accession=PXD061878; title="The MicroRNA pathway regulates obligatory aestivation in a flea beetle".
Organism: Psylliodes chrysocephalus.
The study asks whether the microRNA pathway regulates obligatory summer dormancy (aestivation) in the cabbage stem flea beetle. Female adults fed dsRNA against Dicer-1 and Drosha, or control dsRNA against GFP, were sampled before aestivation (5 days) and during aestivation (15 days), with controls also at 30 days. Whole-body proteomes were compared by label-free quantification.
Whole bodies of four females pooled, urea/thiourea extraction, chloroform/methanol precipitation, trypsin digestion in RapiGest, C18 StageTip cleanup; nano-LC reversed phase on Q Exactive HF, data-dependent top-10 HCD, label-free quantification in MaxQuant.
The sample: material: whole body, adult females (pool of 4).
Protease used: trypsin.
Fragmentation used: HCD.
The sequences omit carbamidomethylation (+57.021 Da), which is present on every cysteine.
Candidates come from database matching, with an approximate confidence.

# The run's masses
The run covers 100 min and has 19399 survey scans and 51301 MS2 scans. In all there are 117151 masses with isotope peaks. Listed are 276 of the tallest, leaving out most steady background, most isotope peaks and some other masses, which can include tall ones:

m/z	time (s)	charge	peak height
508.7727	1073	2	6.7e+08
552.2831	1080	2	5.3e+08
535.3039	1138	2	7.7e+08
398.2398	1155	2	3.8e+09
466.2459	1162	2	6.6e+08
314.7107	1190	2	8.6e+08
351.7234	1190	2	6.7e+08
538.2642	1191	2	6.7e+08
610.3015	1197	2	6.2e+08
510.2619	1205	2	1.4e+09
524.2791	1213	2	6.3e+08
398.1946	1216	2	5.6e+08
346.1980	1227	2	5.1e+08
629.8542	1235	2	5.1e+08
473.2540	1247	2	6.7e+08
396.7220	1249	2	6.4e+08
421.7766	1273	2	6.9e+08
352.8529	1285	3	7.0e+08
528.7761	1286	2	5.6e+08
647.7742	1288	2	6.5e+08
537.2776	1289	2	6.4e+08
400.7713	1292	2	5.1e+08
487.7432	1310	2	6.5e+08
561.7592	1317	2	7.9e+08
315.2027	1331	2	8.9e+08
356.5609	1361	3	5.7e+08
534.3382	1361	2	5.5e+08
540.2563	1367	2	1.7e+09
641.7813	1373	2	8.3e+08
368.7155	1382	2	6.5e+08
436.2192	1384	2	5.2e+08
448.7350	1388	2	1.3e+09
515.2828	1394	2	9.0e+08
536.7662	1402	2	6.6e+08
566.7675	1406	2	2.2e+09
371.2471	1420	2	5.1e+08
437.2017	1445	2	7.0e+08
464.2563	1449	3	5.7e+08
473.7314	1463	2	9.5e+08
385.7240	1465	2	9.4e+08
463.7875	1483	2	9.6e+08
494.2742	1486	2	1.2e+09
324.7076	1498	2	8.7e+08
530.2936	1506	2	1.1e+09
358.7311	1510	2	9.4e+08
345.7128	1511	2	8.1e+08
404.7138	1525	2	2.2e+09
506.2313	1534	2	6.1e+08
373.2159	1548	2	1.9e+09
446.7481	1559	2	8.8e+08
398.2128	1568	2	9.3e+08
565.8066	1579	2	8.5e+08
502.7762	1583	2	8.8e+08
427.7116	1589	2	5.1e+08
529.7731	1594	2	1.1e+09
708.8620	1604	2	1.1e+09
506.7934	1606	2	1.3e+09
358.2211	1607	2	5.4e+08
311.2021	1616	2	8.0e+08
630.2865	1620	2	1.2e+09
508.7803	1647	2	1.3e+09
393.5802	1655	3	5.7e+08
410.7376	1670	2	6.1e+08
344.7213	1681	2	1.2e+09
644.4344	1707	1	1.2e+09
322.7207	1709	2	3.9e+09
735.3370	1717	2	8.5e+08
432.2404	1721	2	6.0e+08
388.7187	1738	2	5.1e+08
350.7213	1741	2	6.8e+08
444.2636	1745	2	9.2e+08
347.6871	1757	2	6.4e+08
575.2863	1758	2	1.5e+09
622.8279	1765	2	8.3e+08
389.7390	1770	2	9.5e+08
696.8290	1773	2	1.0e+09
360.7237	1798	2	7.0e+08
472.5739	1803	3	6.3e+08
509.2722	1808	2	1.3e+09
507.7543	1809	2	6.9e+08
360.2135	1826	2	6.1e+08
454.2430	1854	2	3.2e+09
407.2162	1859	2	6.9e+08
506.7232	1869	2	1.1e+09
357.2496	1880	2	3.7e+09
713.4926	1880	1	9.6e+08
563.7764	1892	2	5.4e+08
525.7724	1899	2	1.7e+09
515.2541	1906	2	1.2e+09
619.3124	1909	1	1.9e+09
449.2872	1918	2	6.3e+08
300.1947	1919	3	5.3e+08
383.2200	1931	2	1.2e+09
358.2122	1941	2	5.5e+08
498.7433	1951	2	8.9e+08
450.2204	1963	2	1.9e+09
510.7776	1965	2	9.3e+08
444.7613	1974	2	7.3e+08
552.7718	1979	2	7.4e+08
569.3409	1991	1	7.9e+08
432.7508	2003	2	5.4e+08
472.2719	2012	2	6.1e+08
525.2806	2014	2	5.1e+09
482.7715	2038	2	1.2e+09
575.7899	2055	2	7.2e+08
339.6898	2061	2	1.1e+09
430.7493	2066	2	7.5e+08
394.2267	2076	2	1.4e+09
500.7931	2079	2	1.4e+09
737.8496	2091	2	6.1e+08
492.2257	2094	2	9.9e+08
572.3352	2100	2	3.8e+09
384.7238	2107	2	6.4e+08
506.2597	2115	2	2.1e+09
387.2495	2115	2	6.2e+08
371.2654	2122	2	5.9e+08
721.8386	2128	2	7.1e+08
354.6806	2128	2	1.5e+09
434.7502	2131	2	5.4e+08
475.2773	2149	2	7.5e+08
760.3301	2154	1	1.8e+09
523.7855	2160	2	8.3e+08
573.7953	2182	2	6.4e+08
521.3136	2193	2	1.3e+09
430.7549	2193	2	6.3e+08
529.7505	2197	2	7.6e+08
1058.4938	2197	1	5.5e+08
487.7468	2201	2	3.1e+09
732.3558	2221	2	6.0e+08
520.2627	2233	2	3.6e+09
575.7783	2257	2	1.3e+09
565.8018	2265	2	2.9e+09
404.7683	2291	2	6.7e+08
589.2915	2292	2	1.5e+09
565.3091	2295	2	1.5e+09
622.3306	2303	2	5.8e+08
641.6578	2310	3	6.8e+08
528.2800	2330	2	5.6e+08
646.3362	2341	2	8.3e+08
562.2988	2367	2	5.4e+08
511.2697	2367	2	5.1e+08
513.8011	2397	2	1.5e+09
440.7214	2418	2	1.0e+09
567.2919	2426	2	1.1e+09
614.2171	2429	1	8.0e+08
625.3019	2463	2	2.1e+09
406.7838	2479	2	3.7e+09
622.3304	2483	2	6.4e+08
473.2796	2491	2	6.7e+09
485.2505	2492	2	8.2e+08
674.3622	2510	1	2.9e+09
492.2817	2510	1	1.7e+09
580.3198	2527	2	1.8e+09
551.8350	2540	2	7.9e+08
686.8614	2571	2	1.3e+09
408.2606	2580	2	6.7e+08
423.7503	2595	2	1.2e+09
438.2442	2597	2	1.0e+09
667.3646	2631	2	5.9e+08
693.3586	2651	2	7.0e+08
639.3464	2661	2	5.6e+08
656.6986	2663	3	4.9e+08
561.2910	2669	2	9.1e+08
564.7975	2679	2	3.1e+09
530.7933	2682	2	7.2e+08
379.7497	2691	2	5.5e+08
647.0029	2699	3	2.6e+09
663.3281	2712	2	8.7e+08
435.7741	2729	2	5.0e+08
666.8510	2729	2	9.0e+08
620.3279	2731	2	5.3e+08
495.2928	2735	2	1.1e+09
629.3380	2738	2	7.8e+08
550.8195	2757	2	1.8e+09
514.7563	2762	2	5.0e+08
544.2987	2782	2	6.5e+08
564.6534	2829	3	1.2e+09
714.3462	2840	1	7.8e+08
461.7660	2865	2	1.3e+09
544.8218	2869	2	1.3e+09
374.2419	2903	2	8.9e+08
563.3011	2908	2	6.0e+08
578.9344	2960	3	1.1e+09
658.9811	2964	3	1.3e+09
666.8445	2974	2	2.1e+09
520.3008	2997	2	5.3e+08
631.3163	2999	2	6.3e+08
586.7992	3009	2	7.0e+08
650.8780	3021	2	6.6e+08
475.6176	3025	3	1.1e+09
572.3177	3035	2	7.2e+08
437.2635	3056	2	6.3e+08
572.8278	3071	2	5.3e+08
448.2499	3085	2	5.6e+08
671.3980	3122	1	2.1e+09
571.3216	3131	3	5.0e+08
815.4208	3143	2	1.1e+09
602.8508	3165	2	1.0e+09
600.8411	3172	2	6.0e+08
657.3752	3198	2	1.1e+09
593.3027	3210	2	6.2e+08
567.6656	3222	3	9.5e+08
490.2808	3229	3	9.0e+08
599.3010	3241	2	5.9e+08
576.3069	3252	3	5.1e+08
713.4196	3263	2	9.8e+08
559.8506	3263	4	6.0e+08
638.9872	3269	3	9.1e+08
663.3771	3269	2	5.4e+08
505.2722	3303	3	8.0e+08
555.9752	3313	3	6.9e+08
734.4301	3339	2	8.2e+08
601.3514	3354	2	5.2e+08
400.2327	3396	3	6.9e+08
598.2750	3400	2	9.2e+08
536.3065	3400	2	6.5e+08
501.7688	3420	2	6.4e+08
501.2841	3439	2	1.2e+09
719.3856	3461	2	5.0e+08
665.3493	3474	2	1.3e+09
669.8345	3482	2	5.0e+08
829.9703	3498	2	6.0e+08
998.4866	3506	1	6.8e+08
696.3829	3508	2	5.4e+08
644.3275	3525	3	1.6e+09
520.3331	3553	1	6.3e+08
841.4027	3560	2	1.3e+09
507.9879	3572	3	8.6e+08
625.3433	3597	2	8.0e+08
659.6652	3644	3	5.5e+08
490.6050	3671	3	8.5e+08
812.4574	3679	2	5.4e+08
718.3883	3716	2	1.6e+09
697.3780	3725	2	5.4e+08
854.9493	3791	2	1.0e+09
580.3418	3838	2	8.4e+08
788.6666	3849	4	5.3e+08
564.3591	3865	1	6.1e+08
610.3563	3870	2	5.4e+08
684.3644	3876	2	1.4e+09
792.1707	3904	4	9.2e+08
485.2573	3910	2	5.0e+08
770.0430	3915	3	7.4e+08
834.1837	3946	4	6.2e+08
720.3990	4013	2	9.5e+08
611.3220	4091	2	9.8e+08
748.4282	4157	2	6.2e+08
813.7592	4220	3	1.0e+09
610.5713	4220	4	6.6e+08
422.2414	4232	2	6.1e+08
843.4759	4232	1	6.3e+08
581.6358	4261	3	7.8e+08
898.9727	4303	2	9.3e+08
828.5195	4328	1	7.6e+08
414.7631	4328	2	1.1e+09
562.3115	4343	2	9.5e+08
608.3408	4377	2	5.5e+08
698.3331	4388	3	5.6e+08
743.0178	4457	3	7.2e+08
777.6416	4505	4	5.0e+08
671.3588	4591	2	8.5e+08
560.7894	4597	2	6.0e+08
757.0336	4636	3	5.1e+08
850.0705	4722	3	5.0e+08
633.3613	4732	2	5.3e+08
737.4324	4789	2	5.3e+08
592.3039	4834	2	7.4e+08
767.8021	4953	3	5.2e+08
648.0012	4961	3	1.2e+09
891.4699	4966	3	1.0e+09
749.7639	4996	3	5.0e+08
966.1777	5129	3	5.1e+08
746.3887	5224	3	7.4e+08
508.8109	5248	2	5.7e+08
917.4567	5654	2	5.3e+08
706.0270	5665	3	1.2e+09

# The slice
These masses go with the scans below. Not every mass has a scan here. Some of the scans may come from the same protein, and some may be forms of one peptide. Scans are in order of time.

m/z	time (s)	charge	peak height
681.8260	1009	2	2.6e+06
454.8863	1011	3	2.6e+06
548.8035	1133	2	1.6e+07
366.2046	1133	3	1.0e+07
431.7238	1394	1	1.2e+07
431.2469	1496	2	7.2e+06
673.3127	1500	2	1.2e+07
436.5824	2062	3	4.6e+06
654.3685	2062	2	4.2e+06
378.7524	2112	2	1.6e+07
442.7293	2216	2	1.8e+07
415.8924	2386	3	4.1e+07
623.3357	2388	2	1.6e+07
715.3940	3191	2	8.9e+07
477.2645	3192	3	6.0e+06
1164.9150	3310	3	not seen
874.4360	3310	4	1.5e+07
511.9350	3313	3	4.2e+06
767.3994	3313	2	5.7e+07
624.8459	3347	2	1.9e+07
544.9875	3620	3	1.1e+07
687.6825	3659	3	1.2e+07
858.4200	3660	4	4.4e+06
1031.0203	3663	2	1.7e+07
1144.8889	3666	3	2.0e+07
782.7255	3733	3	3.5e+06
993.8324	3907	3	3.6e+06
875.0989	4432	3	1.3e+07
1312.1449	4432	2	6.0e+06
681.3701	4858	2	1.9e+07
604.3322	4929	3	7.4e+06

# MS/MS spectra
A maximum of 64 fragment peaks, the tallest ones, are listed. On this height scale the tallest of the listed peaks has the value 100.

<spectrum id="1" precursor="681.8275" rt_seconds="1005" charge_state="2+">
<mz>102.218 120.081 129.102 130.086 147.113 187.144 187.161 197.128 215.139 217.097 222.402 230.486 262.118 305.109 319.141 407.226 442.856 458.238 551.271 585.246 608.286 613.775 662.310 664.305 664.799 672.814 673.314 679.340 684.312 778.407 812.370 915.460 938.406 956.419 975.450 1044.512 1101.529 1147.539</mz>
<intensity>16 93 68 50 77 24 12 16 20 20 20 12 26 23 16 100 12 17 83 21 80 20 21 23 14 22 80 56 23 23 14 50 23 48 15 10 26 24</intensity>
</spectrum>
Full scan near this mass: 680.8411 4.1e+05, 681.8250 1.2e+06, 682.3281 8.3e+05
Assigned peaks: imm F = 120.081; y1-H2O+ = 129.102; y1-NH3+ = 130.086; y1+ = 147.113; b2+ = 262.118; b3+ = 319.141; y3+ = 407.226; y8++ = 458.238; y10++ = 551.271; b5+ = 585.246; y11++ = 608.286; y6-NH3+ = 662.310; precursor-H2O++ = 672.814; precursor-NH3++ = 673.314; y6+ = 679.340; b6+ = 684.312; y7+ = 778.407; b7+ = 812.370; y8+ = 915.460; b9-H2O+ = 938.406; b9+ = 956.419; y9+ = 1044.512; y10+ = 1101.529
Peptide candidates:
* FNGEHVQGSPYK: 99%
From: Filamin (PSYICH_LOCUS4462, A0A9P0GBA2)

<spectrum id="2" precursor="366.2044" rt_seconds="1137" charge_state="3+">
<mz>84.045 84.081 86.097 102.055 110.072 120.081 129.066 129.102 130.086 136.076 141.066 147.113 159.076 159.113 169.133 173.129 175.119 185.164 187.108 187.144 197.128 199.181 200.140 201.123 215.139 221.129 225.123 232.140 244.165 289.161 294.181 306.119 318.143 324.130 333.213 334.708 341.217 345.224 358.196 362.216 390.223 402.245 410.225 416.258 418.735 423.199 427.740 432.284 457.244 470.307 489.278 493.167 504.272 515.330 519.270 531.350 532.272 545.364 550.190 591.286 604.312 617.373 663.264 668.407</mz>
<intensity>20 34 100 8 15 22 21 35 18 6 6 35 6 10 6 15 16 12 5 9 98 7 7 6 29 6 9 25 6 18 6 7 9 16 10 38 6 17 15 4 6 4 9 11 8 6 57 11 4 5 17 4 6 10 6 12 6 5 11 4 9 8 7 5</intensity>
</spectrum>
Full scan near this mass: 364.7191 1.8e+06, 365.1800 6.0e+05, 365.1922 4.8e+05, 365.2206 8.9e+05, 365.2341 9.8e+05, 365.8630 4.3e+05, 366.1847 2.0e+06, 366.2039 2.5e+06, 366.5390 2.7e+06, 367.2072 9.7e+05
Assigned peaks: imm E-H2O = 84.045; imm K-NH3 = 84.081; imm L/I = 86.097; a1+ = 102.055; imm H = 110.072; y1-H2O+ = 129.102; y1-NH3+ = 130.086; y1+ = 147.113; a2+ = 215.139; b2-H2O+ = 225.123; int(GEH-H2O) = 306.119; int(GEH) = 324.130; y3+ = 333.213; y6++ = 334.708; y7-H2O++ = 390.223; y8-H2O++ = 418.735; int(GEHV) = 423.199; y8++ = 427.740; y4+ = 432.284; y5+ = 531.350; y6+ = 668.407
Peptide candidates:
* EIGEHVVSVK: 99%
From: Filamin (PSYICH_LOCUS4462, A0A9P0GBA2)

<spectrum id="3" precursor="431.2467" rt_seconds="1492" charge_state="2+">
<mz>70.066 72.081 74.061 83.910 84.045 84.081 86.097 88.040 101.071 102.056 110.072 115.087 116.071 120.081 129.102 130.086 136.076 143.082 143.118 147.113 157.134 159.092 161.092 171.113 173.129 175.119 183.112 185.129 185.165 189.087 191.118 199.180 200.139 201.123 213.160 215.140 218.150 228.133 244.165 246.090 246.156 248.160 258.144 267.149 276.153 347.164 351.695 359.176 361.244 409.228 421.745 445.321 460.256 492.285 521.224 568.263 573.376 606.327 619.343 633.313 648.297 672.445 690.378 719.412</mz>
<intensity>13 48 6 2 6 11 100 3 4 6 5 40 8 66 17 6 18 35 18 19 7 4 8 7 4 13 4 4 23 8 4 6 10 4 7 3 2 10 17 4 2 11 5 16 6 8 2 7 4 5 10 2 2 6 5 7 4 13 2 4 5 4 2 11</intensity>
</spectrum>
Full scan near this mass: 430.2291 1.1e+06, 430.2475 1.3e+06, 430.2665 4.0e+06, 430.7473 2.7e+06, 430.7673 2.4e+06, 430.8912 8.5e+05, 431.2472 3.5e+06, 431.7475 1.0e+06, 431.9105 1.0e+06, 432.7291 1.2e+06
Assigned peaks: imm T = 74.061; imm K-NH3 = 84.081; imm L/I = 86.097; a2+ = 115.087; y1-H2O+ = 129.102; y1-NH3+ = 130.086; b2+ = 143.082; y1+ = 147.113; y2+ = 248.160; y6-NH3++ = 351.695; int(LNM) = 359.176; y3+ = 361.244; y4+ = 492.285; y5+ = 606.327; y6+ = 719.412
Peptide candidates:
* AALNMITK: 99%
From: C-factor (PSYICH_LOCUS8435, A0A9P0CYM2)

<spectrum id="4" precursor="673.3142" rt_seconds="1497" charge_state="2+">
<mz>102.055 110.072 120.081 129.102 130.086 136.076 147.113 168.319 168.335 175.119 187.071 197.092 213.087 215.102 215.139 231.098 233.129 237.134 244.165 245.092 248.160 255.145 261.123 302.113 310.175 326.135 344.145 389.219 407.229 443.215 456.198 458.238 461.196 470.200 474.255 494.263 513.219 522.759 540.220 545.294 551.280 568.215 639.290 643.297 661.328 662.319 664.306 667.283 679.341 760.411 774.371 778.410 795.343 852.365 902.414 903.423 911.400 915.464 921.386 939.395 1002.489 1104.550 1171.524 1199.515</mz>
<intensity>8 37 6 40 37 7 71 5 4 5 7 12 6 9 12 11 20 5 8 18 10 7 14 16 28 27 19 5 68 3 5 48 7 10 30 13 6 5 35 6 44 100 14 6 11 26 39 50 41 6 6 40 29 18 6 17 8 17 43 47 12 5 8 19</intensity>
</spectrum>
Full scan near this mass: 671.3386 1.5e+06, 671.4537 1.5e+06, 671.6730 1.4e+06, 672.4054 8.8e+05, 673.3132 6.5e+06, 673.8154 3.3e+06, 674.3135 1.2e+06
Compared with scan 1, the neutral mass is about 17.03 Da lighter. Recurring here: that scan's y1+, y3+, y6+, y7+, y8+ and y8++. Moved by the same mass: that scan's b2+ to 245.092, b3+ to 302.113, b5+ to 568.215, b6+ to 667.283, b7+ to 795.343.
Assigned peaks: imm E = 102.055; imm H = 110.072; imm F = 120.081; y1-H2O+ = 129.102; y1-NH3+ = 130.086; imm Y = 136.076; y1+ = 147.113; int(GE) = 187.071; int(PY-CO) = 233.129; int(HV) = 237.134; b2+ = 245.092; int(PY) = 261.123; b3+ = 302.113; y2+ = 310.175; y3-H2O+ = 389.219; y3+ = 407.229; y8++ = 458.238; b9-H2O++ = 461.196; b9++ = 470.200; y4+ = 494.263; y9++ = 522.759; a5+ = 540.220; y5+ = 551.280; b5+ = 568.215; a6+ = 639.290; y6-H2O+ = 661.328; y6-NH3+ = 662.319; precursor-H2O++ = 664.306; b6+ = 667.283; y6+ = 679.341; y7+ = 778.410; b7+ = 795.343; b8+ = 852.365; a9+ = 911.400; y8+ = 915.464; b9-H2O+ = 921.386; b9+ = 939.395; a11+ = 1171.524; b11+ = 1199.515
Peptide candidates:
* FN[-17.0265]GEHVQGSPYK: 75%
From: Filamin (PSYICH_LOCUS4462, A0A9P0GBA2), if the peptide is right

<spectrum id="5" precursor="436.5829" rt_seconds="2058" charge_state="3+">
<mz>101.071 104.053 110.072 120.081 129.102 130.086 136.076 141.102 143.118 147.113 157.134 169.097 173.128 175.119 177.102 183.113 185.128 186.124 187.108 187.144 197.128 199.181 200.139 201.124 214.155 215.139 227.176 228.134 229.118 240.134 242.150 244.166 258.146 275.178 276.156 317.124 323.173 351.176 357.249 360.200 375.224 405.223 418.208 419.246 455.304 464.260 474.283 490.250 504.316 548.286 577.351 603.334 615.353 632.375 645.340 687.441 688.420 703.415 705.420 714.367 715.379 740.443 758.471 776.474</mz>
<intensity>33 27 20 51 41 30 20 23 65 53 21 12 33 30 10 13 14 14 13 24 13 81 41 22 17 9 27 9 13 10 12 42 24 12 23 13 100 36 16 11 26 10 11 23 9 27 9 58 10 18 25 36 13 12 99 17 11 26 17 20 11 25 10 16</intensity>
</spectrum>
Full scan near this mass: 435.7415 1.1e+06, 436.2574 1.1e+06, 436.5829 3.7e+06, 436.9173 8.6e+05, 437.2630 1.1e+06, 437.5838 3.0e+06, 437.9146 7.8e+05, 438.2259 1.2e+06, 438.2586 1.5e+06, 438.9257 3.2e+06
Assigned peaks: imm Q = 101.071; imm H = 110.072; y1-H2O+ = 129.102; y1-NH3+ = 130.086; y1+ = 147.113; a2+ = 186.124; y2-H2O+ = 258.146; y2+ = 276.156; b3+ = 351.176; y3+ = 375.224; b4+ = 464.260; y4+ = 490.250; b5+ = 577.351; y5+ = 603.334; y6-NH3+ = 714.367
Peptide candidates:
* NVHILQLDVEK: 99%
From: C-factor (PSYICH_LOCUS8435, A0A9P0CYM2)

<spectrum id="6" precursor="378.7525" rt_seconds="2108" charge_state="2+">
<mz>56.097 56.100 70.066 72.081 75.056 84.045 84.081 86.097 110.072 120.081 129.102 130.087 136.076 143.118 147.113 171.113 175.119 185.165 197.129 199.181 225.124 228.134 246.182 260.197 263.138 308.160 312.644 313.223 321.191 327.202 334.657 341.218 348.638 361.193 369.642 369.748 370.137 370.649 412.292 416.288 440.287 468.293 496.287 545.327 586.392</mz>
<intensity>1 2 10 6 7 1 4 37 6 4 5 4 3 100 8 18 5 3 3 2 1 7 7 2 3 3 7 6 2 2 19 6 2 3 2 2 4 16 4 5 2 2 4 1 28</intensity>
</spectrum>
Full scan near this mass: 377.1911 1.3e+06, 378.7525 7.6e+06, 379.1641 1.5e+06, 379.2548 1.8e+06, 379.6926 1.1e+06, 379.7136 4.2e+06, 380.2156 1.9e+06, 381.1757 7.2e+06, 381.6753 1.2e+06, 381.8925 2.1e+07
Assigned peaks: imm V = 72.081; imm K-NH3 = 84.081; imm L/I = 86.097; y1-H2O+ = 129.102; y1-NH3+ = 130.087; a2+ = 143.118; y1+ = 147.113; b2+ = 171.113; b3+ = 228.134; y2+ = 246.182; a4+ = 313.223; b4+ = 341.218; precursor-H2O++ = 369.748; y4+ = 416.288; y6+ = 586.392
Peptide candidates:
* GIGLGLVK: 98%
From: C-factor (PSYICH_LOCUS8435, A0A9P0CYM2)

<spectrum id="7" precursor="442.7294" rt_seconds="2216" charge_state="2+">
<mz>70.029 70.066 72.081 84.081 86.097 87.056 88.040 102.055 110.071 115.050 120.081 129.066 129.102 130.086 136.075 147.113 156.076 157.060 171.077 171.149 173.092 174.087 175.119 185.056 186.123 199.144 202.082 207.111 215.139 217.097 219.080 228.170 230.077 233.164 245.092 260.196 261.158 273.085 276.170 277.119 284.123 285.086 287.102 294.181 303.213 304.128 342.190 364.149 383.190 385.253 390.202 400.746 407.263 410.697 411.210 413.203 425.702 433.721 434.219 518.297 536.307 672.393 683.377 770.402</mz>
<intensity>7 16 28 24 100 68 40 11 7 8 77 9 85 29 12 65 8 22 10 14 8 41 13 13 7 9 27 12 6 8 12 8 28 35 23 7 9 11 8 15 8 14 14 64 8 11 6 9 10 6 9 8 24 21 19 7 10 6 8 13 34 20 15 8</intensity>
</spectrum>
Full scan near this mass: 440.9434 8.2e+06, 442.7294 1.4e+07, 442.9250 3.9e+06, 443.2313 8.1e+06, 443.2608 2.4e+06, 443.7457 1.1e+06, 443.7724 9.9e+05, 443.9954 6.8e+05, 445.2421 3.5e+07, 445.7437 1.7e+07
Assigned peaks: imm K-NH3 = 84.081; imm L/I = 86.097; a1+ = 87.056; imm E = 102.055; imm F = 120.081; y1-H2O+ = 129.102; y1-NH3+ = 130.086; y1+ = 147.113; a2+ = 174.087; b2-NH3+ = 185.056; b2+ = 202.082; int(IF-CO) = 233.164; int(IF) = 261.158; y2-H2O+ = 276.170; int(FE) = 277.119; y2+ = 294.181; y5++ = 342.190; int(SFE) = 364.149; int(FEI) = 390.202; y3+ = 407.263; precursor-H2O++ = 433.721; precursor-NH3++ = 434.219; y4-H2O+ = 518.297; y4+ = 536.307; y5+ = 683.377; y6+ = 770.402
Peptide candidates:
* NSFEIFK: 99%
From: MD-2-related lipid-recognition domain-containing protein (PSYICH_LOCUS2449, A0A9P0CLE4)

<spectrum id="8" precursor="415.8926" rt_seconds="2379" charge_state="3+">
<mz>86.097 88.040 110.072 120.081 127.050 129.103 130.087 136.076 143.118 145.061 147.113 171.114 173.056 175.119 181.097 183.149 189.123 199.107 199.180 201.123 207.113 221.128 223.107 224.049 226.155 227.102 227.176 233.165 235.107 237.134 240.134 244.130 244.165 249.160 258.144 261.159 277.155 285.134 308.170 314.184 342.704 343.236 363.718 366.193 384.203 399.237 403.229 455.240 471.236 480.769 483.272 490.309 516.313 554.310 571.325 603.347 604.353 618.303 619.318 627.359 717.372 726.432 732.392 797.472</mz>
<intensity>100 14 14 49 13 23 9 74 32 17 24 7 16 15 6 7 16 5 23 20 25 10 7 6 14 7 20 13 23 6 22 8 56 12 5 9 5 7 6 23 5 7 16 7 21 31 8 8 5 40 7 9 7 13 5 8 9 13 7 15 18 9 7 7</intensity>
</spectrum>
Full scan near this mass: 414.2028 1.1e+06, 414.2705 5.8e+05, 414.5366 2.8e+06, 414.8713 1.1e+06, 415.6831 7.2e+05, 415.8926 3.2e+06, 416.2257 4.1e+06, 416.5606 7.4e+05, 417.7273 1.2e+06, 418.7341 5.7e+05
Assigned peaks: imm L/I = 86.097; a1+ = 88.040; imm H = 110.072; imm F = 120.081; y1-H2O+ = 129.103; y1-NH3+ = 130.087; imm Y = 136.076; int(GL-CO) = 143.118; a2+ = 145.061; y1+ = 147.113; int(GL) = 171.114; b2+ = 173.056; int(YA-CO) = 207.113; y2-H2O+ = 226.155; int(YA) = 235.107; int(VH) = 237.134; y2+ = 244.165; int(LY-CO) = 249.160; a3+ = 258.144; int(LY) = 277.155; int(HF) = 285.134; int(AVH) = 308.170; y5++ = 314.184; y3+ = 343.236; y6++ = 363.718; int(VHF) = 384.203; y7++ = 399.237; int(AVHF) = 455.240; int(YAVH) = 471.236; y8++ = 480.769; int(VHFV) = 483.272; y4+ = 490.309; y5+ = 627.359; y6+ = 726.432; y7+ = 797.472
Peptide candidates:
* DGLYAVHFVPK: 99%
From: Filamin (PSYICH_LOCUS4462, A0A9P0GBA2)

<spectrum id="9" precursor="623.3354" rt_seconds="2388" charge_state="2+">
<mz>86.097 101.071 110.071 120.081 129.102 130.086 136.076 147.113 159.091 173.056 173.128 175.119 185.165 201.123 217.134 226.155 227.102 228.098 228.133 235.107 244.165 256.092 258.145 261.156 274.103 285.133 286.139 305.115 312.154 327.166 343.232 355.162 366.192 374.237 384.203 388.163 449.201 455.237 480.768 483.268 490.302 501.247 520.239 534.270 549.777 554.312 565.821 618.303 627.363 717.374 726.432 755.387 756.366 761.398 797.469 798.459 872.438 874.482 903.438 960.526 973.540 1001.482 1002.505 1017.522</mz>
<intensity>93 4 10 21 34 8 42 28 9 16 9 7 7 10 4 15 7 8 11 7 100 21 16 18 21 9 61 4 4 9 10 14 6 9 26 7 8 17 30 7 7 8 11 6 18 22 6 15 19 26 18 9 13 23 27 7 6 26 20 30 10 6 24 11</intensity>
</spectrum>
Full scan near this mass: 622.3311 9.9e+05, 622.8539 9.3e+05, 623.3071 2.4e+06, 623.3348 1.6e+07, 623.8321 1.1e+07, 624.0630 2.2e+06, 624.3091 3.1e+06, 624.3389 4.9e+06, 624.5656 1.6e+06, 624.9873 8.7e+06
Same neutral mass as scan 8, in a different charge state and at about the same time. The peaks in common include that scan's y1+, y2+, y3+, y4+, y5+, y6+, y7+ and y8++.
Assigned peaks: imm L/I = 86.097; imm H = 110.071; imm F = 120.081; y1-H2O+ = 129.102; y1-NH3+ = 130.086; imm Y = 136.076; y1+ = 147.113; b2+ = 173.056; y2-H2O+ = 226.155; int(YA) = 235.107; y2+ = 244.165; a3+ = 258.145; int(HF) = 285.133; b3+ = 286.139; y3+ = 343.232; int(VHF) = 384.203; b4+ = 449.201; int(AVHF) = 455.237; y8++ = 480.768; int(VHFV) = 483.268; y4+ = 490.302; b5+ = 520.239; y10++ = 565.821; y5+ = 627.363; y6+ = 726.432; b7+ = 756.366; y7+ = 797.469; b8+ = 903.438; y8+ = 960.526; b9+ = 1002.505
Peptide candidates:
* DGLYAVHFVPK: 99%
From: Filamin (PSYICH_LOCUS4462, A0A9P0GBA2)
Likely also present: DGTVLCQVINK (2+, m/z 623.83): y2+ = 261.156; b3+ = 274.103; y3+ = 374.237; y6+ = 761.398; y7+ = 874.482

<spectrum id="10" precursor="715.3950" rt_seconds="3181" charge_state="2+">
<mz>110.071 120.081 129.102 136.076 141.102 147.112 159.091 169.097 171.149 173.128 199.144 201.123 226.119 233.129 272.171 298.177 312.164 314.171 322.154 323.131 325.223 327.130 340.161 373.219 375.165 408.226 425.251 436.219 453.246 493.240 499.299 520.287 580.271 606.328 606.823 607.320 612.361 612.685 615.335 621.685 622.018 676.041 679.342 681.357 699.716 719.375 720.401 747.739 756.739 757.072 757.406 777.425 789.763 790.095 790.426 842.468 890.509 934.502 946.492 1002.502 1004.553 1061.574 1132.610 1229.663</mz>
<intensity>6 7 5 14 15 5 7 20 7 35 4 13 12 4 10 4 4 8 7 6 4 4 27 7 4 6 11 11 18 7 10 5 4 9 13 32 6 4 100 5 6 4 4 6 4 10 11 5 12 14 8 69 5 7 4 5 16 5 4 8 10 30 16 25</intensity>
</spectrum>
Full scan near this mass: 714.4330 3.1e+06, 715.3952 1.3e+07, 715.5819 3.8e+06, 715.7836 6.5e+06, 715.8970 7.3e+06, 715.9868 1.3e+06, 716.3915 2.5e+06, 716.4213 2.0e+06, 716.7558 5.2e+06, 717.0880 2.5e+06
Assigned peaks: imm F = 120.081; int(PA-CO) = 141.102; int(PA) = 169.097; a2+ = 173.128; b2+ = 201.123; int(PAG) = 226.119; y2+ = 272.171; b3+ = 298.177; int(PAGN) = 340.161; y3+ = 373.219; b5-H2O+ = 408.226; int(PAGNI) = 453.246; y4+ = 520.287; y12-H2O++ = 606.328; y12-NH3++ = 606.823; y5+ = 607.320; y12++ = 615.335; y6+ = 720.401; y7+ = 777.425; y8+ = 890.509; y9+ = 1004.553; y10+ = 1061.574; y11+ = 1132.610; y12+ = 1229.663
Peptide candidates:
* SLPAGNIGISFTPR: 99%
From: Filamin (PSYICH_LOCUS4462, A0A9P0GBA2)

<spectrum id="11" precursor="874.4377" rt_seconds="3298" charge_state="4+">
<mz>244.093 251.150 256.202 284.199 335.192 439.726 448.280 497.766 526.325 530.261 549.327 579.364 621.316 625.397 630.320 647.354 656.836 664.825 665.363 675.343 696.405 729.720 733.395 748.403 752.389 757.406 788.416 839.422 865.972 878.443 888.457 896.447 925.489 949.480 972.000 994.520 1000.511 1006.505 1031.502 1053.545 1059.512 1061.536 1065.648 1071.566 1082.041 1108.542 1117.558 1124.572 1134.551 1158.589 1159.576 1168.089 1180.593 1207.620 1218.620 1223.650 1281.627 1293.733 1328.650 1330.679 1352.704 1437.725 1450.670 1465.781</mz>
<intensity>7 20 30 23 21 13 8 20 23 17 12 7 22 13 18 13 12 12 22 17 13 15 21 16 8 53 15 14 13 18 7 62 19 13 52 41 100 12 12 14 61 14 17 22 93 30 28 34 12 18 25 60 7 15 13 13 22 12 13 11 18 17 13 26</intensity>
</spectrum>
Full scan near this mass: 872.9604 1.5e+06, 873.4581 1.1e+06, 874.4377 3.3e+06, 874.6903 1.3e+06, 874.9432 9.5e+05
Assigned peaks: b2+ = 251.150; y3+ = 335.192; b9-H2O++ = 439.726; y4+ = 448.280; y9++ = 497.766; b10++ = 530.261; y5+ = 549.327; b12-H2O++ = 621.316; b12++ = 630.320; b6-H2O+ = 647.354; b13-H2O++ = 656.836; b6+ = 665.363; y6+ = 696.405; b7+ = 752.389; b8+ = 839.422; b9-H2O+ = 878.443; b9+ = 896.447; y19++ = 972.000; y9+ = 994.520; y20++ = 1000.511; b10+ = 1059.512; y21++ = 1082.041; y22-H2O++ = 1108.542; y22++ = 1117.558; b11+ = 1158.589; y23-NH3++ = 1159.576; y23++ = 1168.089; y11+ = 1180.593; y12+ = 1281.627; b13+ = 1330.679; y14+ = 1437.725
Peptide candidates:
* IHVDSISSGYVTAYGPGLTHGVTGEPSNFTISTK as its M+2 isotope: 99%
From: Filamin (PSYICH_LOCUS4462, A0A9P0GBA2)

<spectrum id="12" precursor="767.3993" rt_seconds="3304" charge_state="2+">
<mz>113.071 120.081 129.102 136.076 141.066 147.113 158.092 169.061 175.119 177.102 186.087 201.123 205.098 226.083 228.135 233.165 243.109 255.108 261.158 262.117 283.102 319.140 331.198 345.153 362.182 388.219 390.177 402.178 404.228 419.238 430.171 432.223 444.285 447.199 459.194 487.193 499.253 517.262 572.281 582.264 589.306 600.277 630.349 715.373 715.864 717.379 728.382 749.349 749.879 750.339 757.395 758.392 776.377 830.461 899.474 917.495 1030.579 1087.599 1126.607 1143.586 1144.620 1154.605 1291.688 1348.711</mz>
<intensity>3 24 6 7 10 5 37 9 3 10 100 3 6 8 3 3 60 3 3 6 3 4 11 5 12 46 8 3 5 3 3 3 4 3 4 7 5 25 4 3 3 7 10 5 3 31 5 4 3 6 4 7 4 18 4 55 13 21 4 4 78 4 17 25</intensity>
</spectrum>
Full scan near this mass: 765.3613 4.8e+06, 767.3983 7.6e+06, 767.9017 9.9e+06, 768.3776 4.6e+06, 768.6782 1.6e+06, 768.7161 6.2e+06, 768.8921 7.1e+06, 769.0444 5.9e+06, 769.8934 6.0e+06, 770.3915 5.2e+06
Assigned peaks: imm F = 120.081; y1-H2O+ = 129.102; y1+ = 147.113; a2+ = 158.092; b2-NH3+ = 169.061; int(GF-CO) = 177.102; b2+ = 186.087; int(LS) = 201.123; int(GF) = 205.098; b3-NH3+ = 226.083; int(GGL) = 228.135; b3+ = 243.109; int(GFG) = 262.117; int(GFGG) = 319.140; y3+ = 331.198; a4+ = 362.182; y4+ = 388.219; b4+ = 390.177; b5-NH3+ = 430.171; b5+ = 447.199; b6-NH3+ = 487.193; y5-H2O+ = 499.253; y5+ = 517.262; b7-NH3+ = 600.277; y6+ = 630.349; y7+ = 717.379; precursor-H2O++ = 758.392; y8+ = 830.461; y9+ = 917.495; y10+ = 1030.579; y11+ = 1087.599; y12-H2O+ = 1126.607; y12+ = 1144.620; y13+ = 1291.688; y14+ = 1348.711
Peptide candidates:
* NAGFGGLSLSIEGPSK: 99%
From: Filamin (PSYICH_LOCUS4462, A0A9P0GBA2)

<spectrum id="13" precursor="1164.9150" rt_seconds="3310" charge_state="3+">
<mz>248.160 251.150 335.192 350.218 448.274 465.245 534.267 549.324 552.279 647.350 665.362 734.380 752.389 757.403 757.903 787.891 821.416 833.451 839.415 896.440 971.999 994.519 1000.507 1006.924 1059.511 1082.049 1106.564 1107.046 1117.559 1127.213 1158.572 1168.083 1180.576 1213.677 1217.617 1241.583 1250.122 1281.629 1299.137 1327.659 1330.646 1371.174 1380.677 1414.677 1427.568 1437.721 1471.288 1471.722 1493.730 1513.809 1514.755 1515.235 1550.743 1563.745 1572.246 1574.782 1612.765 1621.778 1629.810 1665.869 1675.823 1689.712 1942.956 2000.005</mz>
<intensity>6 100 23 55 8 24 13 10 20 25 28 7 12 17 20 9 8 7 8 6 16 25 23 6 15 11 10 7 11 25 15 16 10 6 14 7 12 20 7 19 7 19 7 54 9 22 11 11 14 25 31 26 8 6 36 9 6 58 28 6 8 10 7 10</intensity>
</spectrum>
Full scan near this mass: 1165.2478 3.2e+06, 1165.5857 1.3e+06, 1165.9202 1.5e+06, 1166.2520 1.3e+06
Assigned peaks: y2+ = 248.160; b2+ = 251.150; y3+ = 335.192; b3+ = 350.218; y4+ = 448.274; b4+ = 465.245; b5-H2O+ = 534.267; y5+ = 549.324; b5+ = 552.279; b6-H2O+ = 647.350; b6+ = 665.362; b7-H2O+ = 734.380; b7+ = 752.389; y15++ = 787.891; b8-H2O+ = 821.416; b8+ = 839.415; b9+ = 896.440; y19++ = 971.999; y9+ = 994.519; y20++ = 1000.507; b10+ = 1059.511; y21++ = 1082.049; b22++ = 1106.564; y22++ = 1117.559; y33+++ = 1127.213; b11+ = 1158.572; y23++ = 1168.083; y11+ = 1180.576; y24++ = 1217.617; b25++ = 1250.122; y12+ = 1281.629; y25++ = 1299.137; y26++ = 1327.659; b13+ = 1330.646; y27++ = 1371.174; y28++ = 1414.677; y14+ = 1437.721; b14+ = 1493.730; y30++ = 1514.755; b15+ = 1550.743; y31-NH3++ = 1563.745; y31++ = 1572.246; y15+ = 1574.782; y32-H2O++ = 1612.765; y32++ = 1621.778; b16-H2O+ = 1629.810; y16+ = 1675.823; y19+ = 1942.956; y20+ = 2000.005
Peptide candidates:
* IHVDSISSGYVTAYGPGLTHGVTGEPSNFTISTK: 99%
From: Filamin (PSYICH_LOCUS4462, A0A9P0GBA2)

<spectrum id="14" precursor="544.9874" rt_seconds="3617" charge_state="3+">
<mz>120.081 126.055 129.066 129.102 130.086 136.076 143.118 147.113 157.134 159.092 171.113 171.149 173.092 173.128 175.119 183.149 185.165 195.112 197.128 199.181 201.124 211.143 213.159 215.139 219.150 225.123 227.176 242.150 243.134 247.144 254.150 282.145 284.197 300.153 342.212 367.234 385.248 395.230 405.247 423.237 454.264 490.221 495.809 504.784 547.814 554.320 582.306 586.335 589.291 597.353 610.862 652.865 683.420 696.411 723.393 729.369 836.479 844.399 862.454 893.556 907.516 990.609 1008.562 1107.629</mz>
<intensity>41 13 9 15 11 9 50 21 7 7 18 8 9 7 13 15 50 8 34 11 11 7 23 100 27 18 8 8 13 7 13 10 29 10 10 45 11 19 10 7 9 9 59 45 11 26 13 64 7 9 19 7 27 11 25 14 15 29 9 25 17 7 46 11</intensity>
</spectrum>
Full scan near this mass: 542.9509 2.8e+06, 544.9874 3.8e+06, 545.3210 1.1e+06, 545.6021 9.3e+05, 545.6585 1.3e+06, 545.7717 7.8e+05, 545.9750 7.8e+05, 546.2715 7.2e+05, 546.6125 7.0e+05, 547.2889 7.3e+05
Assigned peaks: y1-H2O+ = 129.102; y1-NH3+ = 130.086; y1+ = 147.113; imm W = 159.092; a2+ = 215.139; b2-H2O+ = 225.123; b2+ = 243.134; b3-H2O+ = 282.145; int(IGI) = 284.197; b3+ = 300.153; b4-H2O+ = 395.230; int(TAIH) = 423.237; y8++ = 454.264; y9++ = 504.784; y10++ = 554.320; y5+ = 586.335; y11++ = 610.862; y6+ = 723.393; y7+ = 836.479; y8+ = 907.516; y9+ = 1008.562; y10+ = 1107.629
Peptide candidates:
* EIGILVTAIHPGWVK: 99%
From: C-factor (PSYICH_LOCUS8435, A0A9P0CYM2)

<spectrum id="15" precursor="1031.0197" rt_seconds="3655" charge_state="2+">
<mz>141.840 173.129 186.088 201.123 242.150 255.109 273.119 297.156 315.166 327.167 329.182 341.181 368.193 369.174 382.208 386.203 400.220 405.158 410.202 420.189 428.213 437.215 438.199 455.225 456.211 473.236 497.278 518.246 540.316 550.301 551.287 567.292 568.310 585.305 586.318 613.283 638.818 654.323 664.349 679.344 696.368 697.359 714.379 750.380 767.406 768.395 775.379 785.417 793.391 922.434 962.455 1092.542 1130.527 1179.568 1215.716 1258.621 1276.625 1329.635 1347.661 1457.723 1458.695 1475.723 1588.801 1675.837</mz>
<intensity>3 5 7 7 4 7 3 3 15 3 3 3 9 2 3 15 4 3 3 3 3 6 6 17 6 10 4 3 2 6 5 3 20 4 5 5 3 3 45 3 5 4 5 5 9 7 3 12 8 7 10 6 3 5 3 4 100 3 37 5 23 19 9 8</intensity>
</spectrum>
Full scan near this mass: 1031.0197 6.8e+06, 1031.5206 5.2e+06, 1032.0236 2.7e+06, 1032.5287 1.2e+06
Assigned peaks: a2+ = 173.129; int(NA) = 186.088; b2+ = 201.123; int(IQ) = 242.150; int(NAS-H2O) = 255.109; int(NAS) = 273.119; b3-H2O+ = 297.156; b3+ = 315.166; int(SIQ) = 329.182; b4-H2O+ = 368.193; b4-NH3+ = 369.174; b4+ = 386.203; int(ASIQ) = 400.220; int(PCF) = 405.158; b5-H2O+ = 455.225; b5-NH3+ = 456.211; b5+ = 473.236; int(PCFL) = 518.246; y4+ = 567.292; b6-H2O+ = 568.310; b6+ = 586.318; int(PSGLEE) = 613.283; y11++ = 638.818; y5+ = 664.349; b7-H2O+ = 696.368; b7+ = 714.379; b8-H2O+ = 767.406; b8-NH3+ = 768.395; y6-H2O+ = 775.379; b8+ = 785.417; y6+ = 793.391; y7+ = 922.434; y9+ = 1092.542; y10+ = 1179.568; y11-H2O+ = 1258.621; y11+ = 1276.625; y12+ = 1347.661; y13-H2O+ = 1457.723; y13-NH3+ = 1458.695; y13+ = 1475.723; y14+ = 1588.801; y15+ = 1675.837
Peptide candidates:
* SLNASIQAPSGLEEPCFLK: 99%
From: Filamin (PSYICH_LOCUS4462, A0A9P0GBA2)

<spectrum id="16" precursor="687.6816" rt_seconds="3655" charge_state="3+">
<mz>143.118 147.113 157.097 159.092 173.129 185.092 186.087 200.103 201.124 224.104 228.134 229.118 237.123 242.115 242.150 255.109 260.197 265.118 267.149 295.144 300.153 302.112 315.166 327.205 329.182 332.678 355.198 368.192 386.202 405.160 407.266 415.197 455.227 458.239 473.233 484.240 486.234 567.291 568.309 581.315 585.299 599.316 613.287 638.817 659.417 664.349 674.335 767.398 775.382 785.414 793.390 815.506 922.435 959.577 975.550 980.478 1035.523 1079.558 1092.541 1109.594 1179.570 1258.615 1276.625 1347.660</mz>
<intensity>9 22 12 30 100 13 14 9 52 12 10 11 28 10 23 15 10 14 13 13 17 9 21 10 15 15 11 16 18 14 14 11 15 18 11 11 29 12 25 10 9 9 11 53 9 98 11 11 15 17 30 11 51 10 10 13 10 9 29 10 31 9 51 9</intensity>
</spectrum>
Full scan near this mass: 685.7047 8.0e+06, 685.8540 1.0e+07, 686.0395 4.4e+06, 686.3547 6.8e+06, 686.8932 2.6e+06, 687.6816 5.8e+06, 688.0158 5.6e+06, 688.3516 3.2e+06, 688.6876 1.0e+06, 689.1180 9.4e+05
Same neutral mass as scan 15, in a different charge state and at about the same time. The peaks in common include scan 15's y5+, y6+, y7+, y9+, y10+, y11+, y11++ and y12+.
Assigned peaks: y1+ = 147.113; int(PS-CO) = 157.097; a2+ = 173.129; int(PS) = 185.092; int(NA) = 186.087; int(QA) = 200.103; b2+ = 201.124; int(PSG-H2O) = 224.104; int(LN) = 228.134; int(PSG) = 242.115; int(IQ) = 242.150; y2+ = 260.197; int(GLE) = 300.153; b3+ = 315.166; int(SIQ) = 329.182; y5++ = 332.678; int(PSGL) = 355.198; b4-H2O+ = 368.192; b4+ = 386.202; int(PCF) = 405.160; y3+ = 407.266; b5-H2O+ = 455.227; b5+ = 473.233; int(PSGLE) = 484.240; y4+ = 567.291; b6-H2O+ = 568.309; int(PSGLEE) = 613.287; y11++ = 638.817; y5+ = 664.349; y12++ = 674.335; b8-H2O+ = 767.398; y6-H2O+ = 775.382; b8+ = 785.414; y6+ = 793.390; y7+ = 922.435; y8+ = 1035.523; y9+ = 1092.541; y10+ = 1179.570; y11-H2O+ = 1258.615; y11+ = 1276.625; y12+ = 1347.660
Peptide candidates:
* SLNASIQAPSGLEEPCFLK: 99%
From: Filamin (PSYICH_LOCUS4462, A0A9P0GBA2)

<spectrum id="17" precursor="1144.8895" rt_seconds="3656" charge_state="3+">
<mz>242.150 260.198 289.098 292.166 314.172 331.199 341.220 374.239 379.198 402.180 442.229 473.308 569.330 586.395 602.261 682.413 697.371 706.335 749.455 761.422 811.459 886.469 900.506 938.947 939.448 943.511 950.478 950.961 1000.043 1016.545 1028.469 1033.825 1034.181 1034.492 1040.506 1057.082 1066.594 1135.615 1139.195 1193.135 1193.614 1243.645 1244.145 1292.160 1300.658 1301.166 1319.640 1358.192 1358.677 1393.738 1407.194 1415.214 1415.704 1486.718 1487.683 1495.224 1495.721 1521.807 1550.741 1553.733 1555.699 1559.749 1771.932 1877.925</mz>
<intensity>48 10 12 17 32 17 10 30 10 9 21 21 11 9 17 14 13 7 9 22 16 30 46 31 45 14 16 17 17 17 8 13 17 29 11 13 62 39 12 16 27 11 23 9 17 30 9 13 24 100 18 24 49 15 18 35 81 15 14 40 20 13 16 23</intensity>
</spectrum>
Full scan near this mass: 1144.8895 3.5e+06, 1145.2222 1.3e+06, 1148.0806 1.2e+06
Assigned peaks: int(IQ) = 242.150; y2+ = 260.198; int(QC) = 289.098; int(YK) = 292.166; b3+ = 314.172; int(LNI) = 341.220; y3+ = 374.239; int(SYK) = 379.198; int(IQC) = 402.180; b4+ = 442.229; y4+ = 473.308; y5+ = 586.395; b5+ = 602.261; y12++ = 697.371; y6+ = 749.455; y13++ = 761.422; y15++ = 886.469; y17++ = 1000.043; y9+ = 1066.594; y20++ = 1135.615; y21++ = 1193.135; y22++ = 1243.645; y22++ isotope = 1244.145; y23-NH3++ = 1292.160; y23++ = 1300.658; y23++ isotope = 1301.166; y24++ = 1358.192; y12+ = 1393.738; y25++ = 1415.214; y26-NH3++ = 1486.718; y26++ = 1495.224; y26++ isotope = 1495.721; y27-NH3++ = 1550.741; y15+ = 1771.932
Peptide candidates:
* AEIQCNDNTDGTLNISYKPTEPGYYIVNLK as its M+2 isotope: 55%
* AEIQCNDN[+0.9840]TDGTLNISYKPTEPGYYIVNLK as its M+1 isotope: 35%
* AEIQCN[+0.9840]DNTDGTLNISYKPTEPGYYIVNLK as its M+1 isotope: 5%
A deamidated peptide is hard to tell from a heavier isotope of the unmodified one.
From: Filamin (PSYICH_LOCUS4462, A0A9P0GBA2)

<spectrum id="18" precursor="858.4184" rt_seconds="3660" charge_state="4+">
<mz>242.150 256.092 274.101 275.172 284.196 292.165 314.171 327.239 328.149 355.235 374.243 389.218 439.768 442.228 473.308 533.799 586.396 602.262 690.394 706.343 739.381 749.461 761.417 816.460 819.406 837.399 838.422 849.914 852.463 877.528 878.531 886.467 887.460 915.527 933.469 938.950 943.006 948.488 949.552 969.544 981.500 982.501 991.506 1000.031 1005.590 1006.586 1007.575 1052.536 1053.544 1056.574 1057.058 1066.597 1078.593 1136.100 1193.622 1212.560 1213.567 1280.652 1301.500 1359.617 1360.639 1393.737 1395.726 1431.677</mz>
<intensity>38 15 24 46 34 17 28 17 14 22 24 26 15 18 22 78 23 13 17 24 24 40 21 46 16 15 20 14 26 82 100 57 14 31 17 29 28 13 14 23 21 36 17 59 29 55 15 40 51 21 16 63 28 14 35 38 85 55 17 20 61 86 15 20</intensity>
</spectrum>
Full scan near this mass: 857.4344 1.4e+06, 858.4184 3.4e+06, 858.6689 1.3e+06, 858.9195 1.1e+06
Assigned peaks: int(TDG-H2O) = 256.092; int(TDG) = 274.101; b3+ = 314.171; int(PTE) = 328.149; y3+ = 374.243; int(YKP) = 389.218; b4+ = 442.228; y4+ = 473.308; y9++ = 533.799; y5+ = 586.396; b5+ = 602.262; y6+ = 749.461; y13++ = 761.417; y15++ = 886.467; y16++ = 943.006; y8+ = 969.544; y17-NH3++ = 991.506; y17++ = 1000.031; y18++ = 1056.574; y9+ = 1066.597; b12-H2O+ = 1301.500; y12+ = 1393.737
Peptide candidates:
* AEIQCNDNTDGTLNISYKPTEPGYYIVNLK: 99%
From: Filamin (PSYICH_LOCUS4462, A0A9P0GBA2)

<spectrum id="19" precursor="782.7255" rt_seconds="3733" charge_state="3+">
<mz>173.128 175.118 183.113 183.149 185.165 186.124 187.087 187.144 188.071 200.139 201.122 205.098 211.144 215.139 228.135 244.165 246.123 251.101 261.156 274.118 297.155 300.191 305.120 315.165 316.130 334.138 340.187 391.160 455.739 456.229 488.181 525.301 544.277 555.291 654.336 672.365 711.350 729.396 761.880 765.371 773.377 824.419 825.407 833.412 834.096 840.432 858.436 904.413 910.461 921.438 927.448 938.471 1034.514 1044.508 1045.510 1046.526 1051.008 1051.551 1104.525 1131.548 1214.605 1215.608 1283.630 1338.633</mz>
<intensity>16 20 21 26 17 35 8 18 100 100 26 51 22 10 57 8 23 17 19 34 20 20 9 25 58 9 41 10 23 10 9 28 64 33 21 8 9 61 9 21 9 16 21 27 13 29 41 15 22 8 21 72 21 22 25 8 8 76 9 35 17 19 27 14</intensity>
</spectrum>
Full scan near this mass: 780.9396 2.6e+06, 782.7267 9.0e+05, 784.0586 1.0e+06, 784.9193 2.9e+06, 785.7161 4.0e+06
Assigned peaks: int(LS-CO) = 173.128; int(LS-H2O) = 183.113; int(PL-CO) = 183.149; int(GK) = 186.124; y1-H2O+ = 187.087; a2+ = 200.139; int(LS) = 201.122; y1+ = 205.098; int(PL) = 211.144; b2+ = 228.135; int(SW-CO) = 246.123; int(YS) = 251.101; int(SW) = 274.118; b3-H2O+ = 297.155; b3+ = 315.165; y2-H2O+ = 316.130; y2+ = 334.138; int(PLE) = 340.187; y4+ = 544.277; y5+ = 672.365; y6+ = 729.396; y7-H2O+ = 840.432; y7+ = 858.436; b9-NH3+ = 921.438; b9+ = 938.471; b10-NH3+ = 1034.514; y8+ = 1044.508; y8+ isotope = 1045.510; y18-NH3++ = 1051.008; b10+ = 1051.551; y9+ = 1131.548; b11+ = 1214.605; b11+ isotope = 1215.608; b12-H2O+ = 1283.630
Peptide candidates:
* NLSTTHNGLLYSWEGKPLEW as its M+1 isotope: 99%
From: C-factor (PSYICH_LOCUS8435, A0A9P0CYM2)

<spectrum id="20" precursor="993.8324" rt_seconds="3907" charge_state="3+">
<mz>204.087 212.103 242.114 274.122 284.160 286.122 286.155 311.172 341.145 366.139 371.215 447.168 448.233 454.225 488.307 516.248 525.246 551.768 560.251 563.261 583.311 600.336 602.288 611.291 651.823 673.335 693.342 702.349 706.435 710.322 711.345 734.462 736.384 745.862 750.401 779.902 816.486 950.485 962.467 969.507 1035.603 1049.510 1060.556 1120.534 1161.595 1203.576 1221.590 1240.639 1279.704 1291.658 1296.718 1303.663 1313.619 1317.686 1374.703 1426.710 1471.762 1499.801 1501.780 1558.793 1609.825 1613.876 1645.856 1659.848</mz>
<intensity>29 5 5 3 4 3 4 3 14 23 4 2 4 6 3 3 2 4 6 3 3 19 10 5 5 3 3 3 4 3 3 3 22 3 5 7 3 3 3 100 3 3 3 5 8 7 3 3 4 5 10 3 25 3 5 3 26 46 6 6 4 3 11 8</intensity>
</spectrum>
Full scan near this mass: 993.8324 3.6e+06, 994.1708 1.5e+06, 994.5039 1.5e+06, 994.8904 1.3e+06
Assigned peaks: int(PGG) = 212.103; int(SPG) = 242.114; b3+ = 286.122; int(PGGV) = 311.172; y14++ = 736.384; y15++ = 779.902; y7+ = 816.486; b9+ = 962.467; b10+ = 1049.510; y9+ = 1060.556; b11+ = 1120.534; y10+ = 1161.595; b12-H2O+ = 1203.576; b12+ = 1221.590; y24++ = 1240.639; y12+ = 1317.686; y13+ = 1374.703; y14+ = 1471.762; y15+ = 1558.793; y16+ = 1659.848
Peptide candidates:
* MPGITSFDLSATVTSPGGVTEDAEIKEVK: 98%
From: Filamin (PSYICH_LOCUS4462, A0A9P0GBA2)

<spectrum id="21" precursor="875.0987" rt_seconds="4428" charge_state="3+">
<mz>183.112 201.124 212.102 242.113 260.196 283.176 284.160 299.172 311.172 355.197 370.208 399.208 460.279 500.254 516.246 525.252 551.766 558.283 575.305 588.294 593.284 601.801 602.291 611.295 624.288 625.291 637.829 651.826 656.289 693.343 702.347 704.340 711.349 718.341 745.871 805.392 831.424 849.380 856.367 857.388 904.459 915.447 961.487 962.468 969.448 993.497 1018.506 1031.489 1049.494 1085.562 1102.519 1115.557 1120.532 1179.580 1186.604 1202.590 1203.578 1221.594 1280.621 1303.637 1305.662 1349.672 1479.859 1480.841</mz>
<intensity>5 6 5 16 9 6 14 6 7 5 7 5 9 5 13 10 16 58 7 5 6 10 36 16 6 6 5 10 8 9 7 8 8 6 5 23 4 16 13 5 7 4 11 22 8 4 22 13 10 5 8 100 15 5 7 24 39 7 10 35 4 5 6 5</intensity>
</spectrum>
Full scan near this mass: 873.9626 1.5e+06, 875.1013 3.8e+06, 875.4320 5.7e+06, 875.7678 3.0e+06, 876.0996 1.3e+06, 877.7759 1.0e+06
Relative to scan 20, this peptide measures about 356.20 Da lighter. Shared peaks include that scan's b9+, b10+, b11+ and b12+. Moved by the same mass: scan 20's y7+ to 460.279 (y4+ here), y9+ to 704.340 (y6+ here), y10+ to 805.392 (y7+ here), y12+ to 961.487 (y9+ here), y13+ to 1018.506 (y10+ here).
Assigned peaks: int(LS-H2O) = 183.112; int(LS) = 201.124; int(PGG) = 212.102; int(SPG) = 242.113; y2+ = 260.196; int(PGGV) = 311.172; b4+ = 399.208; y4+ = 460.279; b5+ = 500.254; y11++ = 558.283; y5+ = 575.305; y12-NH3++ = 593.284; y12++ = 601.801; y14-NH3++ = 693.343; y6+ = 704.340; y7+ = 805.392; y17++ = 831.424; b8+ = 849.380; y8+ = 904.459; y9+ = 961.487; b9+ = 962.468; y10+ = 1018.506; b10-H2O+ = 1031.489; b10+ = 1049.494; b11-H2O+ = 1102.519; y11+ = 1115.557; b11+ = 1120.532; y12+ = 1202.590; b12-H2O+ = 1203.578; b12+ = 1221.594; y13+ = 1303.637
Peptide candidates:
* MPGITSFDLSATVTSPGGVTEDAEIK: 98%
From: Filamin (PSYICH_LOCUS4462, A0A9P0GBA2)

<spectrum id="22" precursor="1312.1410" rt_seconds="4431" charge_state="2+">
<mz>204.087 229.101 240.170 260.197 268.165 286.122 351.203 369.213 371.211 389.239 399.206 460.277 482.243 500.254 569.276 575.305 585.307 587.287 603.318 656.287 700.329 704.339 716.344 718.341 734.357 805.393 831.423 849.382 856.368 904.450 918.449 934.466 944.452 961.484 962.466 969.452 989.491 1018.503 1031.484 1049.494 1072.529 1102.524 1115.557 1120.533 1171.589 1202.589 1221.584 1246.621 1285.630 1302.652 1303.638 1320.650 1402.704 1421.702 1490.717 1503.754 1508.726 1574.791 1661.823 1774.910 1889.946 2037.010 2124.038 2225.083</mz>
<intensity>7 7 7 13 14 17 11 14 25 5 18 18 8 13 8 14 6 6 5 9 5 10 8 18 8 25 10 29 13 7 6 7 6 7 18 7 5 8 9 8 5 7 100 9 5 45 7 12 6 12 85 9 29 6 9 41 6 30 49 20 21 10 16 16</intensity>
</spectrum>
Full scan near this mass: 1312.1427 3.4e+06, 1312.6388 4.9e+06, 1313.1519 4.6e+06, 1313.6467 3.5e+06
The same neutral mass as scan 21, in a different charge state and at about the same time. Shared peaks include that scan's y5+, y7+, y9+, y10+, y11+, y12+, y13+ and y17++.
Assigned peaks: b2+ = 229.101; y2+ = 260.197; int(PGI) = 268.165; b3+ = 286.122; int(PGIT) = 369.213; a4+ = 371.211; y3+ = 389.239; b4+ = 399.206; y4+ = 460.277; b5-H2O+ = 482.243; b5+ = 500.254; b6-H2O+ = 569.276; y5+ = 575.305; b6+ = 587.287; int(PGITSF) = 603.318; b7-H2O+ = 716.344; b7+ = 734.357; y7+ = 805.393; y17++ = 831.423; b8+ = 849.382; a9+ = 934.466; b9-H2O+ = 944.452; y9+ = 961.484; b9+ = 962.466; y10+ = 1018.503; b10-H2O+ = 1031.484; b10+ = 1049.494; b11-H2O+ = 1102.524; y11+ = 1115.557; b11+ = 1120.533; y12+ = 1202.589; b12+ = 1221.584; y25++ = 1246.621; y13-H2O+ = 1285.630; y13+ = 1303.638; b13+ = 1320.650; y14+ = 1402.704; b14+ = 1421.702; b15-H2O+ = 1490.717; y15+ = 1503.754; b15+ = 1508.726; y16+ = 1574.791; y17+ = 1661.823; y18+ = 1774.910; y19+ = 1889.946; y20+ = 2037.010; y21+ = 2124.038; y22+ = 2225.083
Peptide candidates:
* MPGITSFDLSATVTSPGGVTEDAEIK: 99%
From: Filamin (PSYICH_LOCUS4462, A0A9P0GBA2)

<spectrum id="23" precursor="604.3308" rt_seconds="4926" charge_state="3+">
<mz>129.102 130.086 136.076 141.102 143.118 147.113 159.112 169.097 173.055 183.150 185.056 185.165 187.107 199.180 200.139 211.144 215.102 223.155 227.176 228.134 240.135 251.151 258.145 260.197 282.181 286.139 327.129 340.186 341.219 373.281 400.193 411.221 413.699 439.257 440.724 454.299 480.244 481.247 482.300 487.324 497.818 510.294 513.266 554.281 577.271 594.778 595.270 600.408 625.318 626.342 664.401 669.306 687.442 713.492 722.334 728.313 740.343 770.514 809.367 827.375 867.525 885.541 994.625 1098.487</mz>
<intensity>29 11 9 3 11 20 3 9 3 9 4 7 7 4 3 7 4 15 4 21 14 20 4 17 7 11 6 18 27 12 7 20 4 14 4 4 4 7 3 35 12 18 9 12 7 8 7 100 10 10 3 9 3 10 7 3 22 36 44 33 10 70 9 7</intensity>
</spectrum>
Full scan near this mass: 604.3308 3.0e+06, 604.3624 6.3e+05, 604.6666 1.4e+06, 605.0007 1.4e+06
Assigned peaks: y1-H2O+ = 129.102; y1-NH3+ = 130.086; a2+ = 141.102; y1+ = 147.113; int(SV-CO) = 159.112; b2+ = 169.097; int(DG) = 173.055; int(PI-CO) = 183.150; int(SV) = 187.107; int(II-CO) = 199.180; int(IN-CO) = 200.139; int(PI) = 211.144; int(VD) = 215.102; int(II) = 227.176; int(IN) = 228.134; y2+ = 260.197; b3+ = 282.181; int(DGI) = 286.139; int(PIE) = 340.186; int(IIN) = 341.219; y3+ = 373.281; b4+ = 411.221; int(PIEV) = 439.257; int(IINL) = 454.299; a5+ = 482.300; y4+ = 487.324; b5+ = 510.294; int(PIEVD) = 554.281; y5+ = 600.408; b6+ = 625.318; int(PIEVDD) = 669.306; y6+ = 713.492; b7-H2O+ = 722.334; b7+ = 740.343; y7+ = 770.514; b8-H2O+ = 809.367; b8+ = 827.375; y8-H2O+ = 867.525; y8+ = 885.541; b11+ = 1098.487
Peptide candidates:
* APIEVDDSVDGIINLLK: 99%
From: C-factor (PSYICH_LOCUS8435, A0A9P0CYM2)

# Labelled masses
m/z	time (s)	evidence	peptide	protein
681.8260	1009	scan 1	FNGEHVQGSPYK	Filamin (A0A9P0GBA2)
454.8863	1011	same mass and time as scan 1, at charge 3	FNGEHVQGSPYK	Filamin (A0A9P0GBA2)
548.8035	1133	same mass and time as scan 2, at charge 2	EIGEHVVSVK	Filamin (A0A9P0GBA2)
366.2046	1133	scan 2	EIGEHVVSVK	Filamin (A0A9P0GBA2)
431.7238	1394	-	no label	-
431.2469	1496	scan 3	AALNMITK	C-factor (A0A9P0CYM2)
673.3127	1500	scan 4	FN[-17.0265]GEHVQGSPYK (uncertain)	Filamin (A0A9P0GBA2), if the peptide is right
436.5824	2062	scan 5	NVHILQLDVEK	C-factor (A0A9P0CYM2)
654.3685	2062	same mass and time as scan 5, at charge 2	NVHILQLDVEK	C-factor (A0A9P0CYM2)
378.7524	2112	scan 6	GIGLGLVK	C-factor (A0A9P0CYM2)
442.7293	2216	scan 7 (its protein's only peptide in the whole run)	NSFEIFK	MD-2-related lipid-recognition domain-containing protein (A0A9P0CLE4) (rests on one peptide)
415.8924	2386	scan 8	DGLYAVHFVPK	Filamin (A0A9P0GBA2)
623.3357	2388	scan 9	DGLYAVHFVPK	Filamin (A0A9P0GBA2)
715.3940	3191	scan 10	SLPAGNIGISFTPR	Filamin (A0A9P0GBA2)
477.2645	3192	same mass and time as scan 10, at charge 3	SLPAGNIGISFTPR	Filamin (A0A9P0GBA2)
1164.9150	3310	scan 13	IHVDSISSGYVTAYGPGLTHGVTGEPSNFTISTK	Filamin (A0A9P0GBA2)
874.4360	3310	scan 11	IHVDSISSGYVTAYGPGLTHGVTGEPSNFTISTK as its M+2 isotope	Filamin (A0A9P0GBA2)
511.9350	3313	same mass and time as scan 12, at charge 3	NAGFGGLSLSIEGPSK	Filamin (A0A9P0GBA2)
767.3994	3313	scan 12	NAGFGGLSLSIEGPSK	Filamin (A0A9P0GBA2)
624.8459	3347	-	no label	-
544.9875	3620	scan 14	EIGILVTAIHPGWVK	C-factor (A0A9P0CYM2)
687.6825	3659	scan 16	SLNASIQAPSGLEEPCFLK	Filamin (A0A9P0GBA2)
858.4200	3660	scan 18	AEIQCNDNTDGTLNISYKPTEPGYYIVNLK	Filamin (A0A9P0GBA2)
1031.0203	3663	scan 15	SLNASIQAPSGLEEPCFLK	Filamin (A0A9P0GBA2)
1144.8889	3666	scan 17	AEIQCNDNTDGTLNISYKPTEPGYYIVNLK as its M+2 isotope (uncertain)	Filamin (A0A9P0GBA2)
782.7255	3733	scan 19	NLSTTHNGLLYSWEGKPLEW as its M+1 isotope	C-factor (A0A9P0CYM2)
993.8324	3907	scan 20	MPGITSFDLSATVTSPGGVTEDAEIKEVK	Filamin (A0A9P0GBA2)
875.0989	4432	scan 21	MPGITSFDLSATVTSPGGVTEDAEIK	Filamin (A0A9P0GBA2)
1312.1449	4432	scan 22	MPGITSFDLSATVTSPGGVTEDAEIK	Filamin (A0A9P0GBA2)
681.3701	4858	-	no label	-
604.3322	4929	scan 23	APIEVDDSVDGIINLLK	C-factor (A0A9P0CYM2)

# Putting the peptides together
- Scans 1, 2, 8, 9, 10, 11, 12, 13, 15, 16, 17, 18, 20, 21 and 22: 10 peptides of Filamin (PSYICH_LOCUS4462, A0A9P0GBA2). These scans cover residues 117-162, 254-296, 346-391 and 440-479 of its 904 residues. Scan 4 may belong here too.
- Scans 3, 5, 6, 14, 19 and 23: 6 peptides of C-factor (PSYICH_LOCUS8435, A0A9P0CYM2). These scans cover residues 12-19, 53-63, 174-181, 189-203 and 211-247 of its 247 residues.